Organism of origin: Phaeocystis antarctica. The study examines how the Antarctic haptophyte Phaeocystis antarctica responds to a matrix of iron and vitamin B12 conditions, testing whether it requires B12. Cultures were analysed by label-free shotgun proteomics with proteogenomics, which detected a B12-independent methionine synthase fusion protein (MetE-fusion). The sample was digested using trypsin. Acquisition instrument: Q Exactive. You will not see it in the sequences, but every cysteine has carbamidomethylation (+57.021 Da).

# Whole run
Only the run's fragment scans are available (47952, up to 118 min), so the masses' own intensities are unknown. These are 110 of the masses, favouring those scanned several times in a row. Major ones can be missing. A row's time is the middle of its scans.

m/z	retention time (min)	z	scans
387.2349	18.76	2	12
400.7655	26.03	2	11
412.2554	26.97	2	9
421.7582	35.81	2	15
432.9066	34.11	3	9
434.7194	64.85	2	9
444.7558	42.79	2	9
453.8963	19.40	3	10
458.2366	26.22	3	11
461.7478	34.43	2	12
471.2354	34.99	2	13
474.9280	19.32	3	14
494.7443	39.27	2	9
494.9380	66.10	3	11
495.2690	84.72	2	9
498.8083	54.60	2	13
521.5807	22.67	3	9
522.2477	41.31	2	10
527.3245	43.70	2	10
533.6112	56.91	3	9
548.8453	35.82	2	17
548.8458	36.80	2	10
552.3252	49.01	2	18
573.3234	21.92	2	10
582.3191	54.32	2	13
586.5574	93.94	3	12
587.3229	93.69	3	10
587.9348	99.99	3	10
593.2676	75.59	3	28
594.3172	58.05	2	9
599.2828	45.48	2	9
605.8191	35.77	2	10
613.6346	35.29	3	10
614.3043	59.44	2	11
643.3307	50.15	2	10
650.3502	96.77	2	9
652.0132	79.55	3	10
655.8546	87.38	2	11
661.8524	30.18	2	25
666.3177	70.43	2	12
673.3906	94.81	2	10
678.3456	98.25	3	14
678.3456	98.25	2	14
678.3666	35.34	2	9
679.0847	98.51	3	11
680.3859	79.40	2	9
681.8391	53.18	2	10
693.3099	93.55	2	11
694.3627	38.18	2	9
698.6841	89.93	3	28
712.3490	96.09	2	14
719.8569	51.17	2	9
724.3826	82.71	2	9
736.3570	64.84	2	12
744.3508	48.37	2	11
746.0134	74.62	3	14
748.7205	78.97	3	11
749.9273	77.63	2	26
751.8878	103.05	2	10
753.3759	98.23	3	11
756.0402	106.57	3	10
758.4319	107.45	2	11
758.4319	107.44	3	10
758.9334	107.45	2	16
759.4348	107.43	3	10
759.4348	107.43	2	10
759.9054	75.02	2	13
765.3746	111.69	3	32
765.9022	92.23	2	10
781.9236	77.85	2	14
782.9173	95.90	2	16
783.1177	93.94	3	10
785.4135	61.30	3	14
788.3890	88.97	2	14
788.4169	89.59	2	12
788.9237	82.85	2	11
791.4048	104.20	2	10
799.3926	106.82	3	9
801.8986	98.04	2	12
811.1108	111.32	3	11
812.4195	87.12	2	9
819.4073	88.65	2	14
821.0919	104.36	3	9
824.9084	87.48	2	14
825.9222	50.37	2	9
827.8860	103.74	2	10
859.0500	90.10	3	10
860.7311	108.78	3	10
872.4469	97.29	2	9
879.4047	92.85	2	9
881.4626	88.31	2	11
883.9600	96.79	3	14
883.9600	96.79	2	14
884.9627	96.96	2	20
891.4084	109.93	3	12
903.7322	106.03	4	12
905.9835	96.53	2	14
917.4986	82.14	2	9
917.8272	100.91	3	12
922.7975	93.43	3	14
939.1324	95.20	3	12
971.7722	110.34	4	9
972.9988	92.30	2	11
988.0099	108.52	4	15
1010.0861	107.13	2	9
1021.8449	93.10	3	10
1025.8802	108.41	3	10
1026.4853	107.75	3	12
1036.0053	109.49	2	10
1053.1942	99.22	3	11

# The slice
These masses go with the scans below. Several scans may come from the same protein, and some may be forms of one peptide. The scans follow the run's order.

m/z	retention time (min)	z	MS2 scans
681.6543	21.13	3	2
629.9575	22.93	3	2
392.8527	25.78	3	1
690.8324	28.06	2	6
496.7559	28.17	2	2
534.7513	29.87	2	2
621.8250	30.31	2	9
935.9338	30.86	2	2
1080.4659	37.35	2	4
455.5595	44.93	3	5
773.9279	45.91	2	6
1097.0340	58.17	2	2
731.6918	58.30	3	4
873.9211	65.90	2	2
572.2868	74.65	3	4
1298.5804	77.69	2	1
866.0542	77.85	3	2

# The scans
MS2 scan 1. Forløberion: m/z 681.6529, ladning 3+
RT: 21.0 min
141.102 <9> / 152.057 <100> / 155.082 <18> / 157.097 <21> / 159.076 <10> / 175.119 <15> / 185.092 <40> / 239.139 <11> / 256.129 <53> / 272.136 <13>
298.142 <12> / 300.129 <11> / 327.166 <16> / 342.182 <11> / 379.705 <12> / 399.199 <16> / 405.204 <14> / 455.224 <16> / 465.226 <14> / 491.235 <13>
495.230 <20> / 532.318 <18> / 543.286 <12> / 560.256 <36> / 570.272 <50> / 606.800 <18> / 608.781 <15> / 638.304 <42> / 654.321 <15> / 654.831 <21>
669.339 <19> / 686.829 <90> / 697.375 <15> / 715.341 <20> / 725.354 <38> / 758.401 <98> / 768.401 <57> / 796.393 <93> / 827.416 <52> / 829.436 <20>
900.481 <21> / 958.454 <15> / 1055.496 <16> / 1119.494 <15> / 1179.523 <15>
Candidate: GGGGAGGVTGPPPDGM[+15.9949]TEGTAKR
Reliability: fairly confident, 90%
Lower-ranked matches: none
Peaks accounted for: y1 175.119, y5 532.318, y8^2 455.224, y12^2 638.304, y13^2 686.829, y14^2 715.341, b5 300.129, y13-CH4SO^2 654.831, b8-H2O 495.230, a5 272.136

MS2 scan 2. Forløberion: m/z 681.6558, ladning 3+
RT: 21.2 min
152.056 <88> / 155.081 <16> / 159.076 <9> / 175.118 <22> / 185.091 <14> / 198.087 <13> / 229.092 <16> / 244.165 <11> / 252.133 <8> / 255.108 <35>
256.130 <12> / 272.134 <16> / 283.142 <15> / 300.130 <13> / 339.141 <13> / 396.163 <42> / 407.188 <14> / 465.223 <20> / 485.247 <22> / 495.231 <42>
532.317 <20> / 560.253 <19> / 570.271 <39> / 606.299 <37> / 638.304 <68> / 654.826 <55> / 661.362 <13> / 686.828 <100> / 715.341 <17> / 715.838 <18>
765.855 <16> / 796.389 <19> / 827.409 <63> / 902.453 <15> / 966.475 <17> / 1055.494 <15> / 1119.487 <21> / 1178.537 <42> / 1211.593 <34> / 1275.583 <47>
The same precursor as scan 1 and at about the same time. Recurring here: scan 1's b5, y1, y5, y12^2, y13^2 and y14^2.
Candidate: GGGGAGGVTGPPPDGM[+15.9949]TEGTAKR
Reliability: confident, 99%
Lower-ranked matches: none
Peaks accounted for: y1 175.118, y5 532.317, y6 661.362, y9 966.475, y11 1178.537, y12 1275.583, y12^2 638.304, y13^2 686.828, y14^2 715.341, y15^2 765.855, b4 229.092, b5 300.130, y12-CH4SO 1211.593, y12-CH4SO^2 606.299, y13-CH4SO^2 654.826, b6-H2O 339.141, b7-H2O 396.163, b8-H2O 495.231, a5 272.134, int. GP 155.081, int. TG 159.076, int. GPP 252.133, int. TGP 256.130, int. PPPD 407.188, y14^2 M+1 715.838

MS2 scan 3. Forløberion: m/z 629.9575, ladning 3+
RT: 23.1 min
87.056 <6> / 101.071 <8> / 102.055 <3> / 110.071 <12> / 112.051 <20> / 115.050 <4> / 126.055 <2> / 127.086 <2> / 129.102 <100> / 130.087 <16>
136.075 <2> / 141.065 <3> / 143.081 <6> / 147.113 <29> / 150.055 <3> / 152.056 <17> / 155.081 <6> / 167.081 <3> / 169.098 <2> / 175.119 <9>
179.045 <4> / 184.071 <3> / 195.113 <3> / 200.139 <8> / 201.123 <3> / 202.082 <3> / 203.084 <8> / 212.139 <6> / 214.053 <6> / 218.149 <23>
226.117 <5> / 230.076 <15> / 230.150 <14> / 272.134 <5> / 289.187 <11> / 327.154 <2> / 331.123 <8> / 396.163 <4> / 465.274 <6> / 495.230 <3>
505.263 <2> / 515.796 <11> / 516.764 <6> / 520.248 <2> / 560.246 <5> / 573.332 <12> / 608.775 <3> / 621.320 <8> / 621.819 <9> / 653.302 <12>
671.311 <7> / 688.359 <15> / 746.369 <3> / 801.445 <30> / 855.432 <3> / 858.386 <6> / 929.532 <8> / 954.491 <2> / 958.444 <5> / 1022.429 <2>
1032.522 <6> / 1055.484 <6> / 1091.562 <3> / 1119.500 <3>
Candidate: GGGGAGGVTGPPPDGM[+15.9949]TEGTAK as its M+1 isotope
Reliability: fairly confident, 85%
Lower-ranked matches: none
Peaks accounted for: y1 147.113, y2 218.149, y5 505.263, y10 1022.429, y11 1119.500, y11^2 560.246, y12^2 608.775, y19^2 858.386, b2 115.050, b10 671.311, y1-H2O 129.102, y1-NH3 130.087, y2-H2O 200.139, y2-NH3 201.123, y8-CH4SO 746.369, y10-CH4SO 958.444, b7-H2O 396.163, b8-H2O 495.230, b10-H2O 653.302, a2 87.056, imm(E) 102.055

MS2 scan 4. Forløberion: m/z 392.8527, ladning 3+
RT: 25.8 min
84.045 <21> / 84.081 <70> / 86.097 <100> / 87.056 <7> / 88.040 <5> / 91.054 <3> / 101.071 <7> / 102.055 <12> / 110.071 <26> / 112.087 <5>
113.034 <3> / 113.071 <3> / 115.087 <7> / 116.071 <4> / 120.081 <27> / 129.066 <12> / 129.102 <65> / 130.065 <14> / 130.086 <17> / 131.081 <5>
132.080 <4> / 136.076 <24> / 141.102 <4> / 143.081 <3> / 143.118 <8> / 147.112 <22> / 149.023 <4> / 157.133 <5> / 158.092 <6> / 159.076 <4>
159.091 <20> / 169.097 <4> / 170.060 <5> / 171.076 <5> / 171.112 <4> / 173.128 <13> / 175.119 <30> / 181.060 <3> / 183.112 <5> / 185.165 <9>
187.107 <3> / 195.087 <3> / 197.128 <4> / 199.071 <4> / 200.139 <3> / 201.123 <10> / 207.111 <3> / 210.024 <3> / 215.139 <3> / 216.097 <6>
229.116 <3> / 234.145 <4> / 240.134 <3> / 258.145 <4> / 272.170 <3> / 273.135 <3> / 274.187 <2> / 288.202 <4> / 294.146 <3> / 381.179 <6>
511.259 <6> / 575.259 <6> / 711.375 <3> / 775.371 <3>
Candidate: TNWSIGHSM[+15.9949]K
Reliability: confident, 99%
Lower-ranked matches: none
Peaks accounted for: y1 147.112, y2 294.146, y3 381.179, y5 575.259, y7 775.371, b2 216.097, y1-H2O 129.102, y1-NH3 130.086, y5-CH4SO 511.259, y7-CH4SO 711.375, b2-NH3 199.071, int. SIG-H2O 240.134, int. SIG 258.145, imm(K-NH3) 84.081, imm(L/I) 86.097, imm(N) 87.056, imm(H) 110.071, imm(W) 159.091

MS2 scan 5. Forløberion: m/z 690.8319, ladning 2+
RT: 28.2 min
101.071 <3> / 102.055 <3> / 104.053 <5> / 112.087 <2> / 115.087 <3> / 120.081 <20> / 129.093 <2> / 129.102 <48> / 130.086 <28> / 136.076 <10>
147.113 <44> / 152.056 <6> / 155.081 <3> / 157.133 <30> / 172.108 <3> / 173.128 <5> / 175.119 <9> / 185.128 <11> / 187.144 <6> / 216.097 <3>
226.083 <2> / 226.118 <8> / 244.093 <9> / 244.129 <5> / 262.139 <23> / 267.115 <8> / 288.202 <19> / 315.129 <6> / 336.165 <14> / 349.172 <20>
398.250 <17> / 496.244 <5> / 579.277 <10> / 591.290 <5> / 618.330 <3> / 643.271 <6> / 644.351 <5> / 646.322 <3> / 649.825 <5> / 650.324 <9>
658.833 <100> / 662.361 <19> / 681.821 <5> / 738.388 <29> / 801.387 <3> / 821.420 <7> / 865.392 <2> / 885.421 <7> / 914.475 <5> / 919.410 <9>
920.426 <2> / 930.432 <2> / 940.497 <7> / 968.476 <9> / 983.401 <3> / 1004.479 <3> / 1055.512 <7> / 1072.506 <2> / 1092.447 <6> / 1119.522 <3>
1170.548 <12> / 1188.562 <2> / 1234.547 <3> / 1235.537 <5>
Candidate: ALGRPQDM[+15.9949]FSDK
Reliability: confident, 99%
Lower-ranked matches: none
Peaks accounted for: y1 147.113, y2 262.139, y3 349.172, y4 496.244, y5 643.271, y8 983.401, b2 185.128, b4 398.250, b7 738.388, b8 885.421, b10 1119.522, b11 1234.547, y1-H2O 129.102, y1-NH3 130.086, y2-H2O 244.129, y5-CH4SO 579.277, y8-CH4SO 919.410, b8-CH4SO 821.420, b11-CH4SO 1170.548, a2 157.133, precursor-CH4SO^2 658.833, precursor-H2O^2 681.821, imm(Q) 101.071, imm(M) 104.053, imm(R-NH3) 112.087, imm(F) 120.081

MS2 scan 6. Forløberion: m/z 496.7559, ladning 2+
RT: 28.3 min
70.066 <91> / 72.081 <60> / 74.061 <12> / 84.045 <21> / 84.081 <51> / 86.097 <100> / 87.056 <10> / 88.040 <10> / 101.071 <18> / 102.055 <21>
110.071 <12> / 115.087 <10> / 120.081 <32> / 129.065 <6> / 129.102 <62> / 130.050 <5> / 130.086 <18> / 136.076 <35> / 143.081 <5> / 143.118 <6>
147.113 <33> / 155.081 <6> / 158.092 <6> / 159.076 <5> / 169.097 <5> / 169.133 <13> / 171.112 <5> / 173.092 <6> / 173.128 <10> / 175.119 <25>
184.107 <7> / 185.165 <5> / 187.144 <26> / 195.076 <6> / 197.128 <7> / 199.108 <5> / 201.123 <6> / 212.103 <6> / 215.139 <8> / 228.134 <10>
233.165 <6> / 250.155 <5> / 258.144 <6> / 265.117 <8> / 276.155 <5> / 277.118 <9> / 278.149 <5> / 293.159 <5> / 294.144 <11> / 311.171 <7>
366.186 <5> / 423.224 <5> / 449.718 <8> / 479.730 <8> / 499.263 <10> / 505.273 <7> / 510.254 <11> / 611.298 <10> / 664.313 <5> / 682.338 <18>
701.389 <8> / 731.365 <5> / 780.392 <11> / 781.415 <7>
Candidate: NPVATSFEK
Reliability: confident, 99%
Lower-ranked matches: none
Peaks accounted for: y1 147.113, y2 276.155, y3 423.224, y4 510.254, y5 611.298, y6 682.338, y7 781.415, b2 212.103, b3 311.171, y1-H2O 129.102, y1-NH3 130.086, y2-H2O 258.144, b2-NH3 195.076, b3-H2O 293.159, b3-NH3 294.144, a1 87.056, a2 184.107, imm(P) 70.066, imm(V) 72.081, imm(T) 74.061, imm(E-H2O) 84.045, imm(K-NH3) 84.081, imm(E) 102.055, imm(F) 120.081

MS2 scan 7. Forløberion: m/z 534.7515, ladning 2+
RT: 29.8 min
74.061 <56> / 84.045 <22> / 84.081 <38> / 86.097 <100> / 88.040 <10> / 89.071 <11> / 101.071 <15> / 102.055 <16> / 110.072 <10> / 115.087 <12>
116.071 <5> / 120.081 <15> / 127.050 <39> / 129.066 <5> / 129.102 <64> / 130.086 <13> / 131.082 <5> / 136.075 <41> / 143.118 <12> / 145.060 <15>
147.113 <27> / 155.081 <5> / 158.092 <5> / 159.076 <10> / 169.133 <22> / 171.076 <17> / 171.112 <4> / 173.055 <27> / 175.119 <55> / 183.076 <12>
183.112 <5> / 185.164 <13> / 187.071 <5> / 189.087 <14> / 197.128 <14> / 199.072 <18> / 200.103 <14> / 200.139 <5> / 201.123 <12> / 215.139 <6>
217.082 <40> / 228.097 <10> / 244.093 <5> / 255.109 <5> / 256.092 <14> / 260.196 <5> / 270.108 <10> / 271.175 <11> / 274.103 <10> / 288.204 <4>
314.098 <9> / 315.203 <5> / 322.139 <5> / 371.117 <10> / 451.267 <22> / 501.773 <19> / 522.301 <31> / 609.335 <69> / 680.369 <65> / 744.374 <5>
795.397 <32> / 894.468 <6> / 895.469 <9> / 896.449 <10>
Candidate: GDTDASAYIR
Reliability: confident, 99%
Lower-ranked matches: none
Peaks accounted for: y1 175.119, y2 288.204, y3 451.267, y4 522.301, y5 609.335, y6 680.369, y7 795.397, y8 896.449, b2 173.055, b3 274.103, y1-NH3 158.092, y2-NH3 271.175, b3-H2O 256.092, b4-H2O 371.117, a2 145.060, int. AS-CO 131.082, int. AS 159.076, int. DA 187.071, int. DT-CO 189.087, int. DT-H2O 199.072, int. DT 217.082, int. SAY 322.139, imm(T) 74.061, imm(L/I) 86.097, imm(D) 88.040, imm(Y) 136.075

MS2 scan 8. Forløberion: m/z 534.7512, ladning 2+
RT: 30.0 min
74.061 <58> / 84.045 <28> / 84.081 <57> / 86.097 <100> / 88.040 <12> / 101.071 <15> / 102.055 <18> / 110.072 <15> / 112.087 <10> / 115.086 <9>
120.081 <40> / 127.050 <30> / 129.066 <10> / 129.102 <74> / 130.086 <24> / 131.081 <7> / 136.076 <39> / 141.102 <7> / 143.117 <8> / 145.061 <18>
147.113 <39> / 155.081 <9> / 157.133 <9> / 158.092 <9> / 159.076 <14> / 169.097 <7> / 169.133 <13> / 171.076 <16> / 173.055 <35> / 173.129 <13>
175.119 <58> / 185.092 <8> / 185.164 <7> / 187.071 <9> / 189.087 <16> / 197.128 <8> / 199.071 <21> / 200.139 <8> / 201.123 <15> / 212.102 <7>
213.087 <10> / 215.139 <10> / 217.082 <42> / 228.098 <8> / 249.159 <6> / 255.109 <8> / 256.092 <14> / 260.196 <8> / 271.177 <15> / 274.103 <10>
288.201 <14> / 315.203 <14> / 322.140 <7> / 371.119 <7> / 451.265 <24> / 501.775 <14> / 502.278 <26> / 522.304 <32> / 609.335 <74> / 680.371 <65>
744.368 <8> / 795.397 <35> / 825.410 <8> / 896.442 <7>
Same precursor as scan 7 and at about the same time. The peaks in common include that scan's y1, y2, y3, y4, y5, y6, y7 and y8.
Candidate: GDTDASAYIR
Reliability: confident, 99%
Lower-ranked matches: none
Peaks accounted for: y1 175.119, y2 288.201, y3 451.265, y4 522.304, y5 609.335, y6 680.371, y7 795.397, y8 896.442, b2 173.055, b3 274.103, y1-NH3 158.092, y2-NH3 271.177, b3-H2O 256.092, b4-H2O 371.119, a2 145.061, int. AS-CO 131.081, int. AS 159.076, int. DA 187.071, int. DT-CO 189.087, int. DT-H2O 199.071, int. DT 217.082, int. SAY 322.140, imm(T) 74.061, imm(L/I) 86.097, imm(D) 88.040, imm(R-NH3) 112.087, imm(Y) 136.076

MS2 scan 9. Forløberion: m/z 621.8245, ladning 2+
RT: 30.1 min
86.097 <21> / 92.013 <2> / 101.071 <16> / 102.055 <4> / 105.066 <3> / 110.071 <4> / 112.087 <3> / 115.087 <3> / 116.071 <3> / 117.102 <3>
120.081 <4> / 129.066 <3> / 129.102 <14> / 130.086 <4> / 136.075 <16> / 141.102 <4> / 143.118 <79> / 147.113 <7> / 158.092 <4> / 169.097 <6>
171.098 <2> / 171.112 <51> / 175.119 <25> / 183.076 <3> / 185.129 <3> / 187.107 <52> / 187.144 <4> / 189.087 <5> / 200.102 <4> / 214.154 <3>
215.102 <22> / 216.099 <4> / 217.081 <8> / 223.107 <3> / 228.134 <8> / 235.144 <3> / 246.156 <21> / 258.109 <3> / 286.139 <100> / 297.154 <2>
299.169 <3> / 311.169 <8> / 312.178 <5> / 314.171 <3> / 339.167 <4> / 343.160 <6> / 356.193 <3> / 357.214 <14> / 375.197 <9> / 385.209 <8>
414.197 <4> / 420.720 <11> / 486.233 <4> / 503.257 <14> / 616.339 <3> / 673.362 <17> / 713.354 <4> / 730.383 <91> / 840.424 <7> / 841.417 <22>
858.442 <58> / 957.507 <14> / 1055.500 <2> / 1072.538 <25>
Candidate: AVDVQGGIQEAR
Reliability: confident, 99%
Lower-ranked matches: none
Peaks accounted for: y1 175.119, y2 246.156, y3 375.197, y4 503.257, y5 616.339, y6 673.362, y7 730.383, y8 858.442, y9 957.507, y10 1072.538, b2 171.112, b3 286.139, b4 385.209, y1-NH3 158.092, y4-NH3 486.233, y7-NH3 713.354, y8-H2O 840.424, y8-NH3 841.417, y8-H2O^2 420.720, a2 143.118, a4 357.214, int. VD-CO 187.107, int. VD 215.102, int. VQ 228.134, int. QE 258.109, int. GIQ 299.169, int. VDV 314.171, int. DVQ 343.160, int. QGGI 356.193, imm(L/I) 86.097, imm(Q) 101.071, imm(E) 102.055, imm(R-NH3) 112.087

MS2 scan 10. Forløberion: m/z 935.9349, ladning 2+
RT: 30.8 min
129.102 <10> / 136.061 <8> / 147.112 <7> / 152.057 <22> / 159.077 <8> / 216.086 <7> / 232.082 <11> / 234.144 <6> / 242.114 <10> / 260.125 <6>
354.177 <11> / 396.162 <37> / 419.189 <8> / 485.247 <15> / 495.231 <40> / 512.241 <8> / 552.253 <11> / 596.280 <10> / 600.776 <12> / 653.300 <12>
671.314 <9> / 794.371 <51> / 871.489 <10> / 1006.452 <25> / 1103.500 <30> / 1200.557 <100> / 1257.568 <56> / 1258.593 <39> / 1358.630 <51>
Relative to scan 2, this peptide measures about 172.09 Da lighter. Shifted by that mass, divided by the ion's charge: that scan's y9 to 794.371 (y8 here), y11 to 1006.452 (y10 here), y12 to 1103.500 (y11 here), y12^2 to 552.253 (y11^2 here), y13^2 to 600.776 (y12^2 here).
Candidate: GGGGAGGVTGPPPDGMTEGTAK
Reliability: fairly confident, 90%
Lower-ranked matches: none
Peaks accounted for: y1 147.112, y8 794.371, y10 1006.452, y11 1103.500, y11^2 552.253, y12 1200.557, y12^2 600.776, y13 1257.568, y14 1358.630, b10 671.314, y1-H2O 129.102, b7-H2O 396.162, b8-H2O 495.231, b9-H2O 596.280, b10-H2O 653.300, int. TG 159.077

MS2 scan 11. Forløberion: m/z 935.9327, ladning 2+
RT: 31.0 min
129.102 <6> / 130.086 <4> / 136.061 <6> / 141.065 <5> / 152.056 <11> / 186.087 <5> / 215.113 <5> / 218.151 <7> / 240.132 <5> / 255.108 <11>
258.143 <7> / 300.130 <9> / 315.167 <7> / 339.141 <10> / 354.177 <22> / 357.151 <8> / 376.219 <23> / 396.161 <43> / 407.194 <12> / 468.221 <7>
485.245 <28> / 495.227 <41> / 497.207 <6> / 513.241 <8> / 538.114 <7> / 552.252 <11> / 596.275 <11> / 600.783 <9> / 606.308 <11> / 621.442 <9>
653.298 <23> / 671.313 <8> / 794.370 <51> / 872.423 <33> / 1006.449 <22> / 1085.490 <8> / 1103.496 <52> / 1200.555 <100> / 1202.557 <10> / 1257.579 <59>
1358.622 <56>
The same precursor as scan 10 and at about the same time. Recurring here: that scan's y8, y10, y11, y11^2, y12, y12^2, y13 and y14.
Candidate: GGGGAGGVTGPPPDGMTEGTAK
Reliability: confident, 99%
Lower-ranked matches: none
Peaks accounted for: y2 218.151, y4 376.219, y6 606.308, y8 794.370, y10 1006.449, y11 1103.496, y11^2 552.252, y12 1200.555, y12^2 600.783, y13 1257.579, y14 1358.622, b5 300.130, b6 357.151, b8 513.241, b10 671.313, y1-H2O 129.102, y1-NH3 130.086, y11-H2O 1085.490, b6-H2O 339.141, b7-H2O 396.161, b8-H2O 495.227, b9-H2O 596.275, b10-H2O 653.298, a8 485.245, int. GGA 186.087, int. GVT-H2O 240.132, int. GVT 258.143, int. GGVT 315.167, int. PPPD 407.194

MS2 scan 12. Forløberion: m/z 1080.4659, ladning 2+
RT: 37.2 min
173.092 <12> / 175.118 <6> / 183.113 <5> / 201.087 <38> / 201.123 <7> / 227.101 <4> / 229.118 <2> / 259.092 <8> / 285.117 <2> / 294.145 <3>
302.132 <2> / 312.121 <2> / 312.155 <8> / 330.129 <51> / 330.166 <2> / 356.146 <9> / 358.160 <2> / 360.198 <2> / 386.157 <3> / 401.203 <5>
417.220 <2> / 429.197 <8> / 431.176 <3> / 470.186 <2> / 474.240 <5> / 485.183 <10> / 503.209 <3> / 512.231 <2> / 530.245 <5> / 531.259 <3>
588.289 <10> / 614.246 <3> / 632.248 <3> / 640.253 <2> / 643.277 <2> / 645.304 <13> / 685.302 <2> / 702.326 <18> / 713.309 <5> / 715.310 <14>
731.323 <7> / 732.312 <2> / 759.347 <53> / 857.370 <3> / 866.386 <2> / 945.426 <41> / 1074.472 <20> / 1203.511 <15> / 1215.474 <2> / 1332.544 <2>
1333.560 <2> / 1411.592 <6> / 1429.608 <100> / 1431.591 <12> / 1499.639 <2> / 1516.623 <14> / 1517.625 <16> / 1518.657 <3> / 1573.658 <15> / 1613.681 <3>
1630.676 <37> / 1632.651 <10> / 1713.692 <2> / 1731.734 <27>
Candidate: AEEVTGGSPEEEWGGGGGGGGGAR
Reliability: confident, 99%
Lower-ranked matches: none
Peaks accounted for: y1 175.118, y4 360.198, y5 417.220, y6 474.240, y7 531.259, y8 588.289, y9 645.304, y10 702.326, y11 759.347, y12 945.426, y13 1074.472, y14 1203.511, y15 1332.544, y16 1429.608, y16^2 715.310, y17 1516.623, y18 1573.658, y19 1630.676, y20 1731.734, b2 201.087, b3 330.129, b4 429.197, b5 530.245, b8 731.323, y10-NH3 685.302, y16-H2O 1411.592, y20-H2O^2 857.370, b3-H2O 312.121, b5-H2O 512.231, b8-H2O 713.309, a2 173.092, a3 302.132, a4 401.203, int. VT-H2O 183.113, int. VT 201.123, int. PE 227.101, int. EV 229.118, int. EE 259.092, int. EVT-H2O 312.155, int. EVT 330.166, int. PEE 356.146, int. EEV 358.160, int. PEEE 485.183, y17 M+1 1517.625

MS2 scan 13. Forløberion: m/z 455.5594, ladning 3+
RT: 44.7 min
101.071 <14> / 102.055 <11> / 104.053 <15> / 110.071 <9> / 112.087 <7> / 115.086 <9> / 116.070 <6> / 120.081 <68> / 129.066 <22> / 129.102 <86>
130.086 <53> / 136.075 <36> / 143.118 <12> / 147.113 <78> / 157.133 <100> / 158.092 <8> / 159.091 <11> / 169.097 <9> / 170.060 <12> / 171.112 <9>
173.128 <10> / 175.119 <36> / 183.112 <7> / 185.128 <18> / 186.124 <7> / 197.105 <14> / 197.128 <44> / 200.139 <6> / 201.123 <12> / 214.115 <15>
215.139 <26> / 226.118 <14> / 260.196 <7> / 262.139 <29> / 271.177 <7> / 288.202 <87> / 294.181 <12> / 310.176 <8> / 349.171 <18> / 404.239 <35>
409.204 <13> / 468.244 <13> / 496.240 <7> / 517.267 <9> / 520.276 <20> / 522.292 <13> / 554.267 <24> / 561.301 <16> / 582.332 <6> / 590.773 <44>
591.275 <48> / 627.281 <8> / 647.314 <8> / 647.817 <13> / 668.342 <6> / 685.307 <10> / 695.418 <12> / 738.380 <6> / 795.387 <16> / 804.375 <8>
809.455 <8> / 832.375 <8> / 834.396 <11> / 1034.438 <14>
Relative to scan 5, this peptide measures about 15.99 Da lighter. The peaks in common include scan 5's b2, y1, y2, y3 and y4. Moved by the same mass: that scan's y5 to 627.281.
Candidate: ALGRPQDMFSDK
Reliability: confident, 99%
Lower-ranked matches: none
Peaks accounted for: y1 147.113, y2 262.139, y3 349.171, y4 496.240, y5 627.281, y10^2 590.773, y11^2 647.314, b2 185.128, y1-H2O 129.102, y1-NH3 130.086, a2 157.133, imm(Q) 101.071, imm(M) 104.053, imm(R-NH3) 112.087, imm(F) 120.081, y10^2 M+1 591.275

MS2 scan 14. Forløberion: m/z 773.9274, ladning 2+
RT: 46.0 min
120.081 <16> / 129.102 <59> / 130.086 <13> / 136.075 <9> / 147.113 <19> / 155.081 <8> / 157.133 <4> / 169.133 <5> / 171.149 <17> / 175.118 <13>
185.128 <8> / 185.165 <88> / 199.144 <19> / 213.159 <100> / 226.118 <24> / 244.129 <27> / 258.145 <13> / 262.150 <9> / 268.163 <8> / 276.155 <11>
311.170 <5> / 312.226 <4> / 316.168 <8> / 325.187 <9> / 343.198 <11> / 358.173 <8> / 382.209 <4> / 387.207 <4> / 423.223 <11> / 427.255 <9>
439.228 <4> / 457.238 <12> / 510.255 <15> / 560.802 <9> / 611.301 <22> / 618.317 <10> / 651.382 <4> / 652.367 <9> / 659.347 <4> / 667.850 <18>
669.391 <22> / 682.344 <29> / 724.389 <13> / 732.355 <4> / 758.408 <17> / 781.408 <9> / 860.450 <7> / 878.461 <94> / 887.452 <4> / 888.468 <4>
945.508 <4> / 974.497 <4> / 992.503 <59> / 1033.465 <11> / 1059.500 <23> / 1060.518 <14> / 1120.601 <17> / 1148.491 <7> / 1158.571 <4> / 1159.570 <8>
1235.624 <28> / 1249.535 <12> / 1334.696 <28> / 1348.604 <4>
Against scan 6, this peptide measures about 554.34 Da heavier. Shared peaks include scan 6's y1, y2, y3, y4, y5, y6 and y7.
Candidate: VIVDKNPVATSFEK
Reliability: confident, 99%
Lower-ranked matches: none
Peaks accounted for: y1 147.113, y2 276.155, y3 423.223, y4 510.255, y5 611.301, y6 682.344, y7 781.408, y8 878.461, y9 992.503, y10 1120.601, y10^2 560.802, y11 1235.624, y11^2 618.317, y12 1334.696, y12^2 667.850, y13^2 724.389, b2 213.159, b3 312.226, b4 427.255, b6 669.391, y1-H2O 129.102, y1-NH3 130.086, y2-H2O 258.145, y8-H2O 860.450, y9-H2O 974.497, b6-H2O 651.382, b6-NH3 652.367, a2 185.165, int. DK 244.129, int. PVA 268.163, int. NPV 311.170, int. VDK 343.198, int. DKN 358.173, int. NPVA 382.209, int. VDKN 457.238, imm(F) 120.081

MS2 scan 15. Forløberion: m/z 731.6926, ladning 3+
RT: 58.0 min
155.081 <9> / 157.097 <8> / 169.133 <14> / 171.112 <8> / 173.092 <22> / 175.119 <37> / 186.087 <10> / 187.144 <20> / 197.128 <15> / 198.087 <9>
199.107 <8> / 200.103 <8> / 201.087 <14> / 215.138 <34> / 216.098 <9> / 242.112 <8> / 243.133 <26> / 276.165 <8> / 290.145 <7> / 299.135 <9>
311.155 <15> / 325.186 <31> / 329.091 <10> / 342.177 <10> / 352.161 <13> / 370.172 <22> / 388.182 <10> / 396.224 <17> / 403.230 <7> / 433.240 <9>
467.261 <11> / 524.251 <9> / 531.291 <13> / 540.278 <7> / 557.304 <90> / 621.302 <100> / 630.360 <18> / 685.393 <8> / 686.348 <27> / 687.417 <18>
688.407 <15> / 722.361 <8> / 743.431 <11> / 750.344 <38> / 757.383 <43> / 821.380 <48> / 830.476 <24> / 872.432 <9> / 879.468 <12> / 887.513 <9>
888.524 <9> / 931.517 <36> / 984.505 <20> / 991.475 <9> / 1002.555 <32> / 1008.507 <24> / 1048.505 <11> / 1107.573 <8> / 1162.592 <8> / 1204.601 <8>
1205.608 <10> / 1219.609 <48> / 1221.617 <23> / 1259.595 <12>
Candidate: AGSTAPVQAAGSFGGLAEPTM[+15.9949]TR
Reliability: confident, 99%
Lower-ranked matches: none
Peaks accounted for: y1 175.119, y2 276.165, y4 524.251, y5 621.302, y5^2 311.155, y6 750.344, y7 821.380, y9 991.475, y10 1048.505, b3 216.098, b5 388.182, b15 1259.595, y5-CH4SO 557.304, y6-CH4SO 686.348, y7-CH4SO 757.383, y10-CH4SO 984.505, b3-H2O 198.087, b4-H2O 299.135, b5-H2O 370.172, int. AAG 200.103, int. PVQ 325.186, int. APVQ 396.224, int. PVQAA 467.261

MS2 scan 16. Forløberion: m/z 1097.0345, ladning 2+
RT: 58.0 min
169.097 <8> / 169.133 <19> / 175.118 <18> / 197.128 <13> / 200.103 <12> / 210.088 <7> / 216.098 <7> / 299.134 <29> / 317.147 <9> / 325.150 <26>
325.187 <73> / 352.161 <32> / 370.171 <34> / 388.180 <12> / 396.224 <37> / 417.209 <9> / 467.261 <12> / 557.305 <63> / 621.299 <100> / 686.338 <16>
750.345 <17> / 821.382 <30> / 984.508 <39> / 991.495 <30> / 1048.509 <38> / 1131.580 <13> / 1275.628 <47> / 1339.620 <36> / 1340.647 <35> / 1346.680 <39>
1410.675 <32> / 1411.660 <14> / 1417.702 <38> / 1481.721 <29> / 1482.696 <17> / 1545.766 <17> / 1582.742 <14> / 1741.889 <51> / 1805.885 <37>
Same neutral mass as scan 15, at another charge and at about the same time. Shared peaks include that scan's b3, b5, y1, y5, y6, y7, y9 and y10.
Candidate: AGSTAPVQAAGSFGGLAEPTM[+15.9949]TR
Reliability: confident, 99%
Lower-ranked matches: none
Peaks accounted for: y1 175.118, y5 621.299, y6 750.345, y7 821.382, y9 991.495, y10 1048.509, y13 1339.620, y14 1410.675, y15 1481.721, y18 1805.885, b3 216.098, b4 317.147, b5 388.180, y5-CH4SO 557.305, y10-CH4SO 984.508, y11-CH4SO 1131.580, y13-CH4SO 1275.628, y15-CH4SO 1417.702, y16-CH4SO 1545.766, y18-CH4SO 1741.889, b4-H2O 299.134, b5-H2O 370.171, int. AP 169.097, int. PV-CO 169.133, int. PV 197.128, int. QA 200.103, int. PVQ 325.187, int. APVQ 396.224, int. PVQAA 467.261

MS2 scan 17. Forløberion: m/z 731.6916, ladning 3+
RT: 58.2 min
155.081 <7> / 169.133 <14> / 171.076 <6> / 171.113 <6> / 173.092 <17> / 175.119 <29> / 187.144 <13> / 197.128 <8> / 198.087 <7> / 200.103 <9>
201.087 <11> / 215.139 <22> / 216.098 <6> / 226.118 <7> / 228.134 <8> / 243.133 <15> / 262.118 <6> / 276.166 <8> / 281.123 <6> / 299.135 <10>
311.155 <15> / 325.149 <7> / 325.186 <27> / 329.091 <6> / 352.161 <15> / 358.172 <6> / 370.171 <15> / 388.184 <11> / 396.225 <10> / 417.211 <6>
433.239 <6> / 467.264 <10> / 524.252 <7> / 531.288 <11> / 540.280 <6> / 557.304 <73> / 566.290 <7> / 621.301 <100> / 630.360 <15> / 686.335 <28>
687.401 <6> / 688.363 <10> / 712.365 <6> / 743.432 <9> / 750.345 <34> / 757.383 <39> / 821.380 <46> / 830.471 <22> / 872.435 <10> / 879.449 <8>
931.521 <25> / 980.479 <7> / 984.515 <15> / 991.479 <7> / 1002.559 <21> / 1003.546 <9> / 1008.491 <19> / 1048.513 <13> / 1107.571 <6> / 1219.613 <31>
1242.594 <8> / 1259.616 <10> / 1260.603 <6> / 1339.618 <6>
Same neutral mass as scan 16, in a different charge state and at about the same time. Recurring here: that scan's b5, y1, y5, y6, y7, y9, y10 and y13.
Candidate: AGSTAPVQAAGSFGGLAEPTM[+15.9949]TR
Reliability: confident, 99%
Lower-ranked matches: none
Peaks accounted for: y1 175.119, y2 276.166, y4 524.252, y5 621.301, y5^2 311.155, y6 750.345, y7 821.380, y9 991.479, y10 1048.513, y13 1339.618, b3 216.098, b5 388.184, b8 712.365, b15 1259.616, y5-CH4SO 557.304, y7-CH4SO 757.383, y10-CH4SO 984.515, b3-H2O 198.087, b4-H2O 299.135, b5-H2O 370.171, b7-H2O 566.290, b12-H2O 980.479, b15-NH3 1242.594, int. AAG 200.103, int. GGL 228.134, int. FGG 262.118, int. PVQ 325.186, int. APVQ 396.225, int. PVQAA 467.264

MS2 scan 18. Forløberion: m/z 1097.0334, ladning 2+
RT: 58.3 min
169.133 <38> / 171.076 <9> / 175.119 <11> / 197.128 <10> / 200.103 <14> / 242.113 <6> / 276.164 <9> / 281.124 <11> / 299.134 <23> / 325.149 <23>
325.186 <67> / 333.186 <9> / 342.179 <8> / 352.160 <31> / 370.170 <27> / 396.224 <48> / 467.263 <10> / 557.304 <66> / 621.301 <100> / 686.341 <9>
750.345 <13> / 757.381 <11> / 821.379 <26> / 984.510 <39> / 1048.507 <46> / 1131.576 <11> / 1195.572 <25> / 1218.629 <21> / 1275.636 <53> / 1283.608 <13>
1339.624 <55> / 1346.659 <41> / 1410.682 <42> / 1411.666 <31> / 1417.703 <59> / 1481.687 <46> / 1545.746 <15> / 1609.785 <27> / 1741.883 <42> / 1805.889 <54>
The same neutral mass as scan 17, at another charge and at about the same time. Shared peaks include that scan's y1, y2, y5, y6, y7, y10 and y13.
Candidate: AGSTAPVQAAGSFGGLAEPTM[+15.9949]TR
Reliability: confident, 99%
Lower-ranked matches: none
Peaks accounted for: y1 175.119, y2 276.164, y5 621.301, y6 750.345, y7 821.379, y10 1048.507, y11 1195.572, y13 1339.624, y14 1410.682, y15 1481.687, y16 1609.785, y18 1805.889, y5-CH4SO 557.304, y6-CH4SO 686.341, y7-CH4SO 757.381, y10-CH4SO 984.510, y11-CH4SO 1131.576, y13-CH4SO 1275.636, y14-CH4SO 1346.659, y15-CH4SO 1417.703, y18-CH4SO 1741.883, b4-H2O 299.134, b5-H2O 370.170, int. PV-CO 169.133, int. PV 197.128, int. QA 200.103, int. PVQ 325.186, int. APVQ 396.224, int. PVQAA 467.263

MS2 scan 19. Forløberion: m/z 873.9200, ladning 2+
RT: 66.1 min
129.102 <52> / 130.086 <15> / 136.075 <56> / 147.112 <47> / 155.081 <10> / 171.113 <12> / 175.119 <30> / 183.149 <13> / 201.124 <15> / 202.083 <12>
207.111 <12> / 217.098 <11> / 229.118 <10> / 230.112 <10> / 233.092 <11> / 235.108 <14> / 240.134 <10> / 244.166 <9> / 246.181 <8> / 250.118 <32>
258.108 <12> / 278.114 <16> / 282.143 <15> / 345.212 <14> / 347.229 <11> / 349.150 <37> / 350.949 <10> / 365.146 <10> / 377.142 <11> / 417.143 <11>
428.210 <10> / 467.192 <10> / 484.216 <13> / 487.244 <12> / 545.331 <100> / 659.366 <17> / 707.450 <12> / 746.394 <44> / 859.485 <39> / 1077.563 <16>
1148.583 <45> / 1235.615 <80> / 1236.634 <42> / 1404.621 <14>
Candidate: FSNYSAW[+31.9898]LSNPTTVK
Reliability: fairly confident, 90%
Lower-ranked matches: none
Peaks accounted for: y1 147.112, y2 246.181, y3 347.229, y5 545.331, y6 659.366, y7 746.394, y8 859.485, y9 1077.563, y10 1148.583, y11 1235.615, b2 235.108, b3 349.150, y1-H2O 129.102, y1-NH3 130.086, b2-H2O 217.098, a2 207.111, int. LS 201.124, int. SN 202.083, int. NY-CO 250.118, int. NY 278.114, int. SNY 365.146, int. SAW[+31.9898] 377.142, imm(Y) 136.075

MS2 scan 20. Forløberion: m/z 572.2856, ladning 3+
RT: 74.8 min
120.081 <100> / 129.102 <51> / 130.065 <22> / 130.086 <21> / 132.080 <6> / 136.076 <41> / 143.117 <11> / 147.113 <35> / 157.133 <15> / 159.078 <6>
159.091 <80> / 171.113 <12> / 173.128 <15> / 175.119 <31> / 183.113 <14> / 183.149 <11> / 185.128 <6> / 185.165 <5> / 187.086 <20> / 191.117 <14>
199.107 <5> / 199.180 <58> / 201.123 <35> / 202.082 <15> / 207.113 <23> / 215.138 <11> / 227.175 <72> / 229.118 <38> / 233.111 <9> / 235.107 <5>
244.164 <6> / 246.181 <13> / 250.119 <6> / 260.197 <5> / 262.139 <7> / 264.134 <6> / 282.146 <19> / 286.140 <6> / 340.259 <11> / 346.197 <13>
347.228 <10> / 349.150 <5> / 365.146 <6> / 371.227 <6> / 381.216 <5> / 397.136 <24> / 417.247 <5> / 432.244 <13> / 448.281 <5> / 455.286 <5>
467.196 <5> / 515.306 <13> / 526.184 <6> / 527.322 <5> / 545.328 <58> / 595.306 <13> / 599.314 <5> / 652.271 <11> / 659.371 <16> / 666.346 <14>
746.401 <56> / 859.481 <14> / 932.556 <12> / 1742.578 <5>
Relative to scan 19, this peptide measures about 31.99 Da lighter. Recurring here: that scan's b3, y1, y2, y3, y5, y6, y7 and y8.
Candidate: FSNYSAWLSNPTTVK
Reliability: confident, 99%
Lower-ranked matches: none
Peaks accounted for: y1 147.113, y2 246.181, y3 347.228, y5 545.328, y6 659.371, y7 746.401, y8 859.481, b2 235.107, b3 349.150, y1-H2O 129.102, y1-NH3 130.086, y5-H2O 527.322, b6-H2O 652.271, a2 207.113, int. SA 159.078, int. PT-CO 171.113, int. LS-CO 173.128, int. LS-H2O 183.113, int. PT 199.107, int. LS 201.123, int. SN 202.082, int. SNY 365.146, imm(F) 120.081, imm(Y) 136.076, imm(W) 159.091

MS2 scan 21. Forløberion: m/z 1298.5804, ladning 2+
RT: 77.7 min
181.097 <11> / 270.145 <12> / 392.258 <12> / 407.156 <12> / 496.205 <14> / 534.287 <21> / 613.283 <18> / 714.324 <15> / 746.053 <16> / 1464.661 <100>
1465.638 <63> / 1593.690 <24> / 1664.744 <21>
Candidate: EDPTAVTFAAEPWDATCEAAGTGTK
Reliability: fairly confident, 90%
Lower-ranked matches: none
Peaks accounted for: y6 534.287, y14 1464.661, y15 1593.690, y16 1664.744, b6 613.283, b7 714.324, b5-H2O 496.205, int. PTA 270.145

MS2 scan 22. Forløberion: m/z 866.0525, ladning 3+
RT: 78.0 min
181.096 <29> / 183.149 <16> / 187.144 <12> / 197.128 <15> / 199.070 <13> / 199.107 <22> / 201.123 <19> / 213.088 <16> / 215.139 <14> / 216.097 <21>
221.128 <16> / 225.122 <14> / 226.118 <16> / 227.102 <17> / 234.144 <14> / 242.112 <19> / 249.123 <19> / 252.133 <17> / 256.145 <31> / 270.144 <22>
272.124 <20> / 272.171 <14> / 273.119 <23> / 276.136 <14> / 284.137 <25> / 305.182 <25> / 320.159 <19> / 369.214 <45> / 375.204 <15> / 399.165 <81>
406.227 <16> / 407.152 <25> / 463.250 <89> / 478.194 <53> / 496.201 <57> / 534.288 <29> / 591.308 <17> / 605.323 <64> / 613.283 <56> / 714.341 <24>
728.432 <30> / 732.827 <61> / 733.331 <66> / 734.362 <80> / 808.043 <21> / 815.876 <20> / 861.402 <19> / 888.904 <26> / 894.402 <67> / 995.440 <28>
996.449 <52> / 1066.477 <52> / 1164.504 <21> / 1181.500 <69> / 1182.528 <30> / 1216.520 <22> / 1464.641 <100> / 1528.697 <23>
The same neutral mass as scan 21, in a different charge state and at about the same time. The peaks in common include that scan's b6, y6 and y14.
Candidate: EDPTAVTFAAEPWDATCEAAGTGTK
Reliability: confident, 99%
Lower-ranked matches: none
Peaks accounted for: y3 305.182, y4 406.227, y5 463.250, y6 534.288, y7 605.323, y8 734.362, y9 894.402, y10 995.440, y11 1066.477, y12 1181.500, y14 1464.641, y14^2 732.827, b6 613.283, b7 714.341, b8 861.402, y12-NH3 1164.504, b5-H2O 496.201, int. PT-H2O 181.096, int. PT 199.107, int. VT 201.123, int. DP 213.088, int. GTG 216.097, int. TF-CO 221.128, int. EP 227.102, int. TF 249.123, int. PTA-H2O 252.133, int. PW-CO 256.145, int. PTA 270.144, int. AAE 272.124, int. PW 284.137, int. TFA 320.159, int. PTAV 369.214, int. PWD 399.165, y14^2 M+1 733.331

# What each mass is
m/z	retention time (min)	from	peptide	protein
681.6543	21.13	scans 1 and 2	GGGGAGGVTGPPPDGM[+15.9949]TEGTAKR	CSD domain-containing protein (A0A7S0E1C4)
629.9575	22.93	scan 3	GGGGAGGVTGPPPDGM[+15.9949]TEGTAK as its M+1 isotope	CSD domain-containing protein (A0A7S0E1C4)
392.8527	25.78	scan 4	TNWSIGHSM[+15.9949]K	psaA
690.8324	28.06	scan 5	ALGRPQDM[+15.9949]FSDK	psaA
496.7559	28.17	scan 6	NPVATSFEK	psaA
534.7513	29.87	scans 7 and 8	GDTDASAYIR	Uncharacterized protein (A0A7S0HZU4)
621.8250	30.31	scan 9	AVDVQGGIQEAR	CSD domain-containing protein (A0A7S0E1C4)
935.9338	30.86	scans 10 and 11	GGGGAGGVTGPPPDGMTEGTAK	CSD domain-containing protein (A0A7S0E1C4)
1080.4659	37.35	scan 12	AEEVTGGSPEEEWGGGGGGGGGAR	CSD domain-containing protein (A0A7S0E1C4)
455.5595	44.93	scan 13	ALGRPQDMFSDK	psaA
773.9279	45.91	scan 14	VIVDKNPVATSFEK	psaA
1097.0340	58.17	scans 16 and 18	AGSTAPVQAAGSFGGLAEPTM[+15.9949]TR	Uncharacterized protein (A0A7S0HZU4)
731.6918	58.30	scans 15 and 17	AGSTAPVQAAGSFGGLAEPTM[+15.9949]TR	Uncharacterized protein (A0A7S0HZU4)
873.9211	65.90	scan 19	FSNYSAW[+31.9898]LSNPTTVK	psaA
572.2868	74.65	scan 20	FSNYSAWLSNPTTVK	psaA
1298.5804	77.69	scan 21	EDPTAVTFAAEPWDATCEAAGTGTK	Uncharacterized protein (A0A7S0HZU4)
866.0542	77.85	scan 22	EDPTAVTFAAEPWDATCEAAGTGTK	Uncharacterized protein (A0A7S0HZU4)

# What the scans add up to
- Scans 1, 2, 3, 9, 10, 11 and 12: 4 peptides of CSD domain-containing protein (PANT1444_LOCUS2138, A0A7S0E1C4). These scans cover residues 16-62 and 115-126 of its 138 residues.
- Scans 4, 5, 6, 13, 14, 19 and 20: 5 peptides of Photosystem I P700 chlorophyll a apoprotein A1 (psaA, G9FI90). These scans cover residues 15-28, 98-112, 314-323 and 464-475 of its 752 residues.
- Scans 7, 8, 15, 16, 17, 18, 21 and 22: 3 peptides of Uncharacterized protein (PANT1444_LOCUS18704, A0A7S0HZU4). These scans cover residues 8-32, 290-299 and 306-328 of its 340 residues.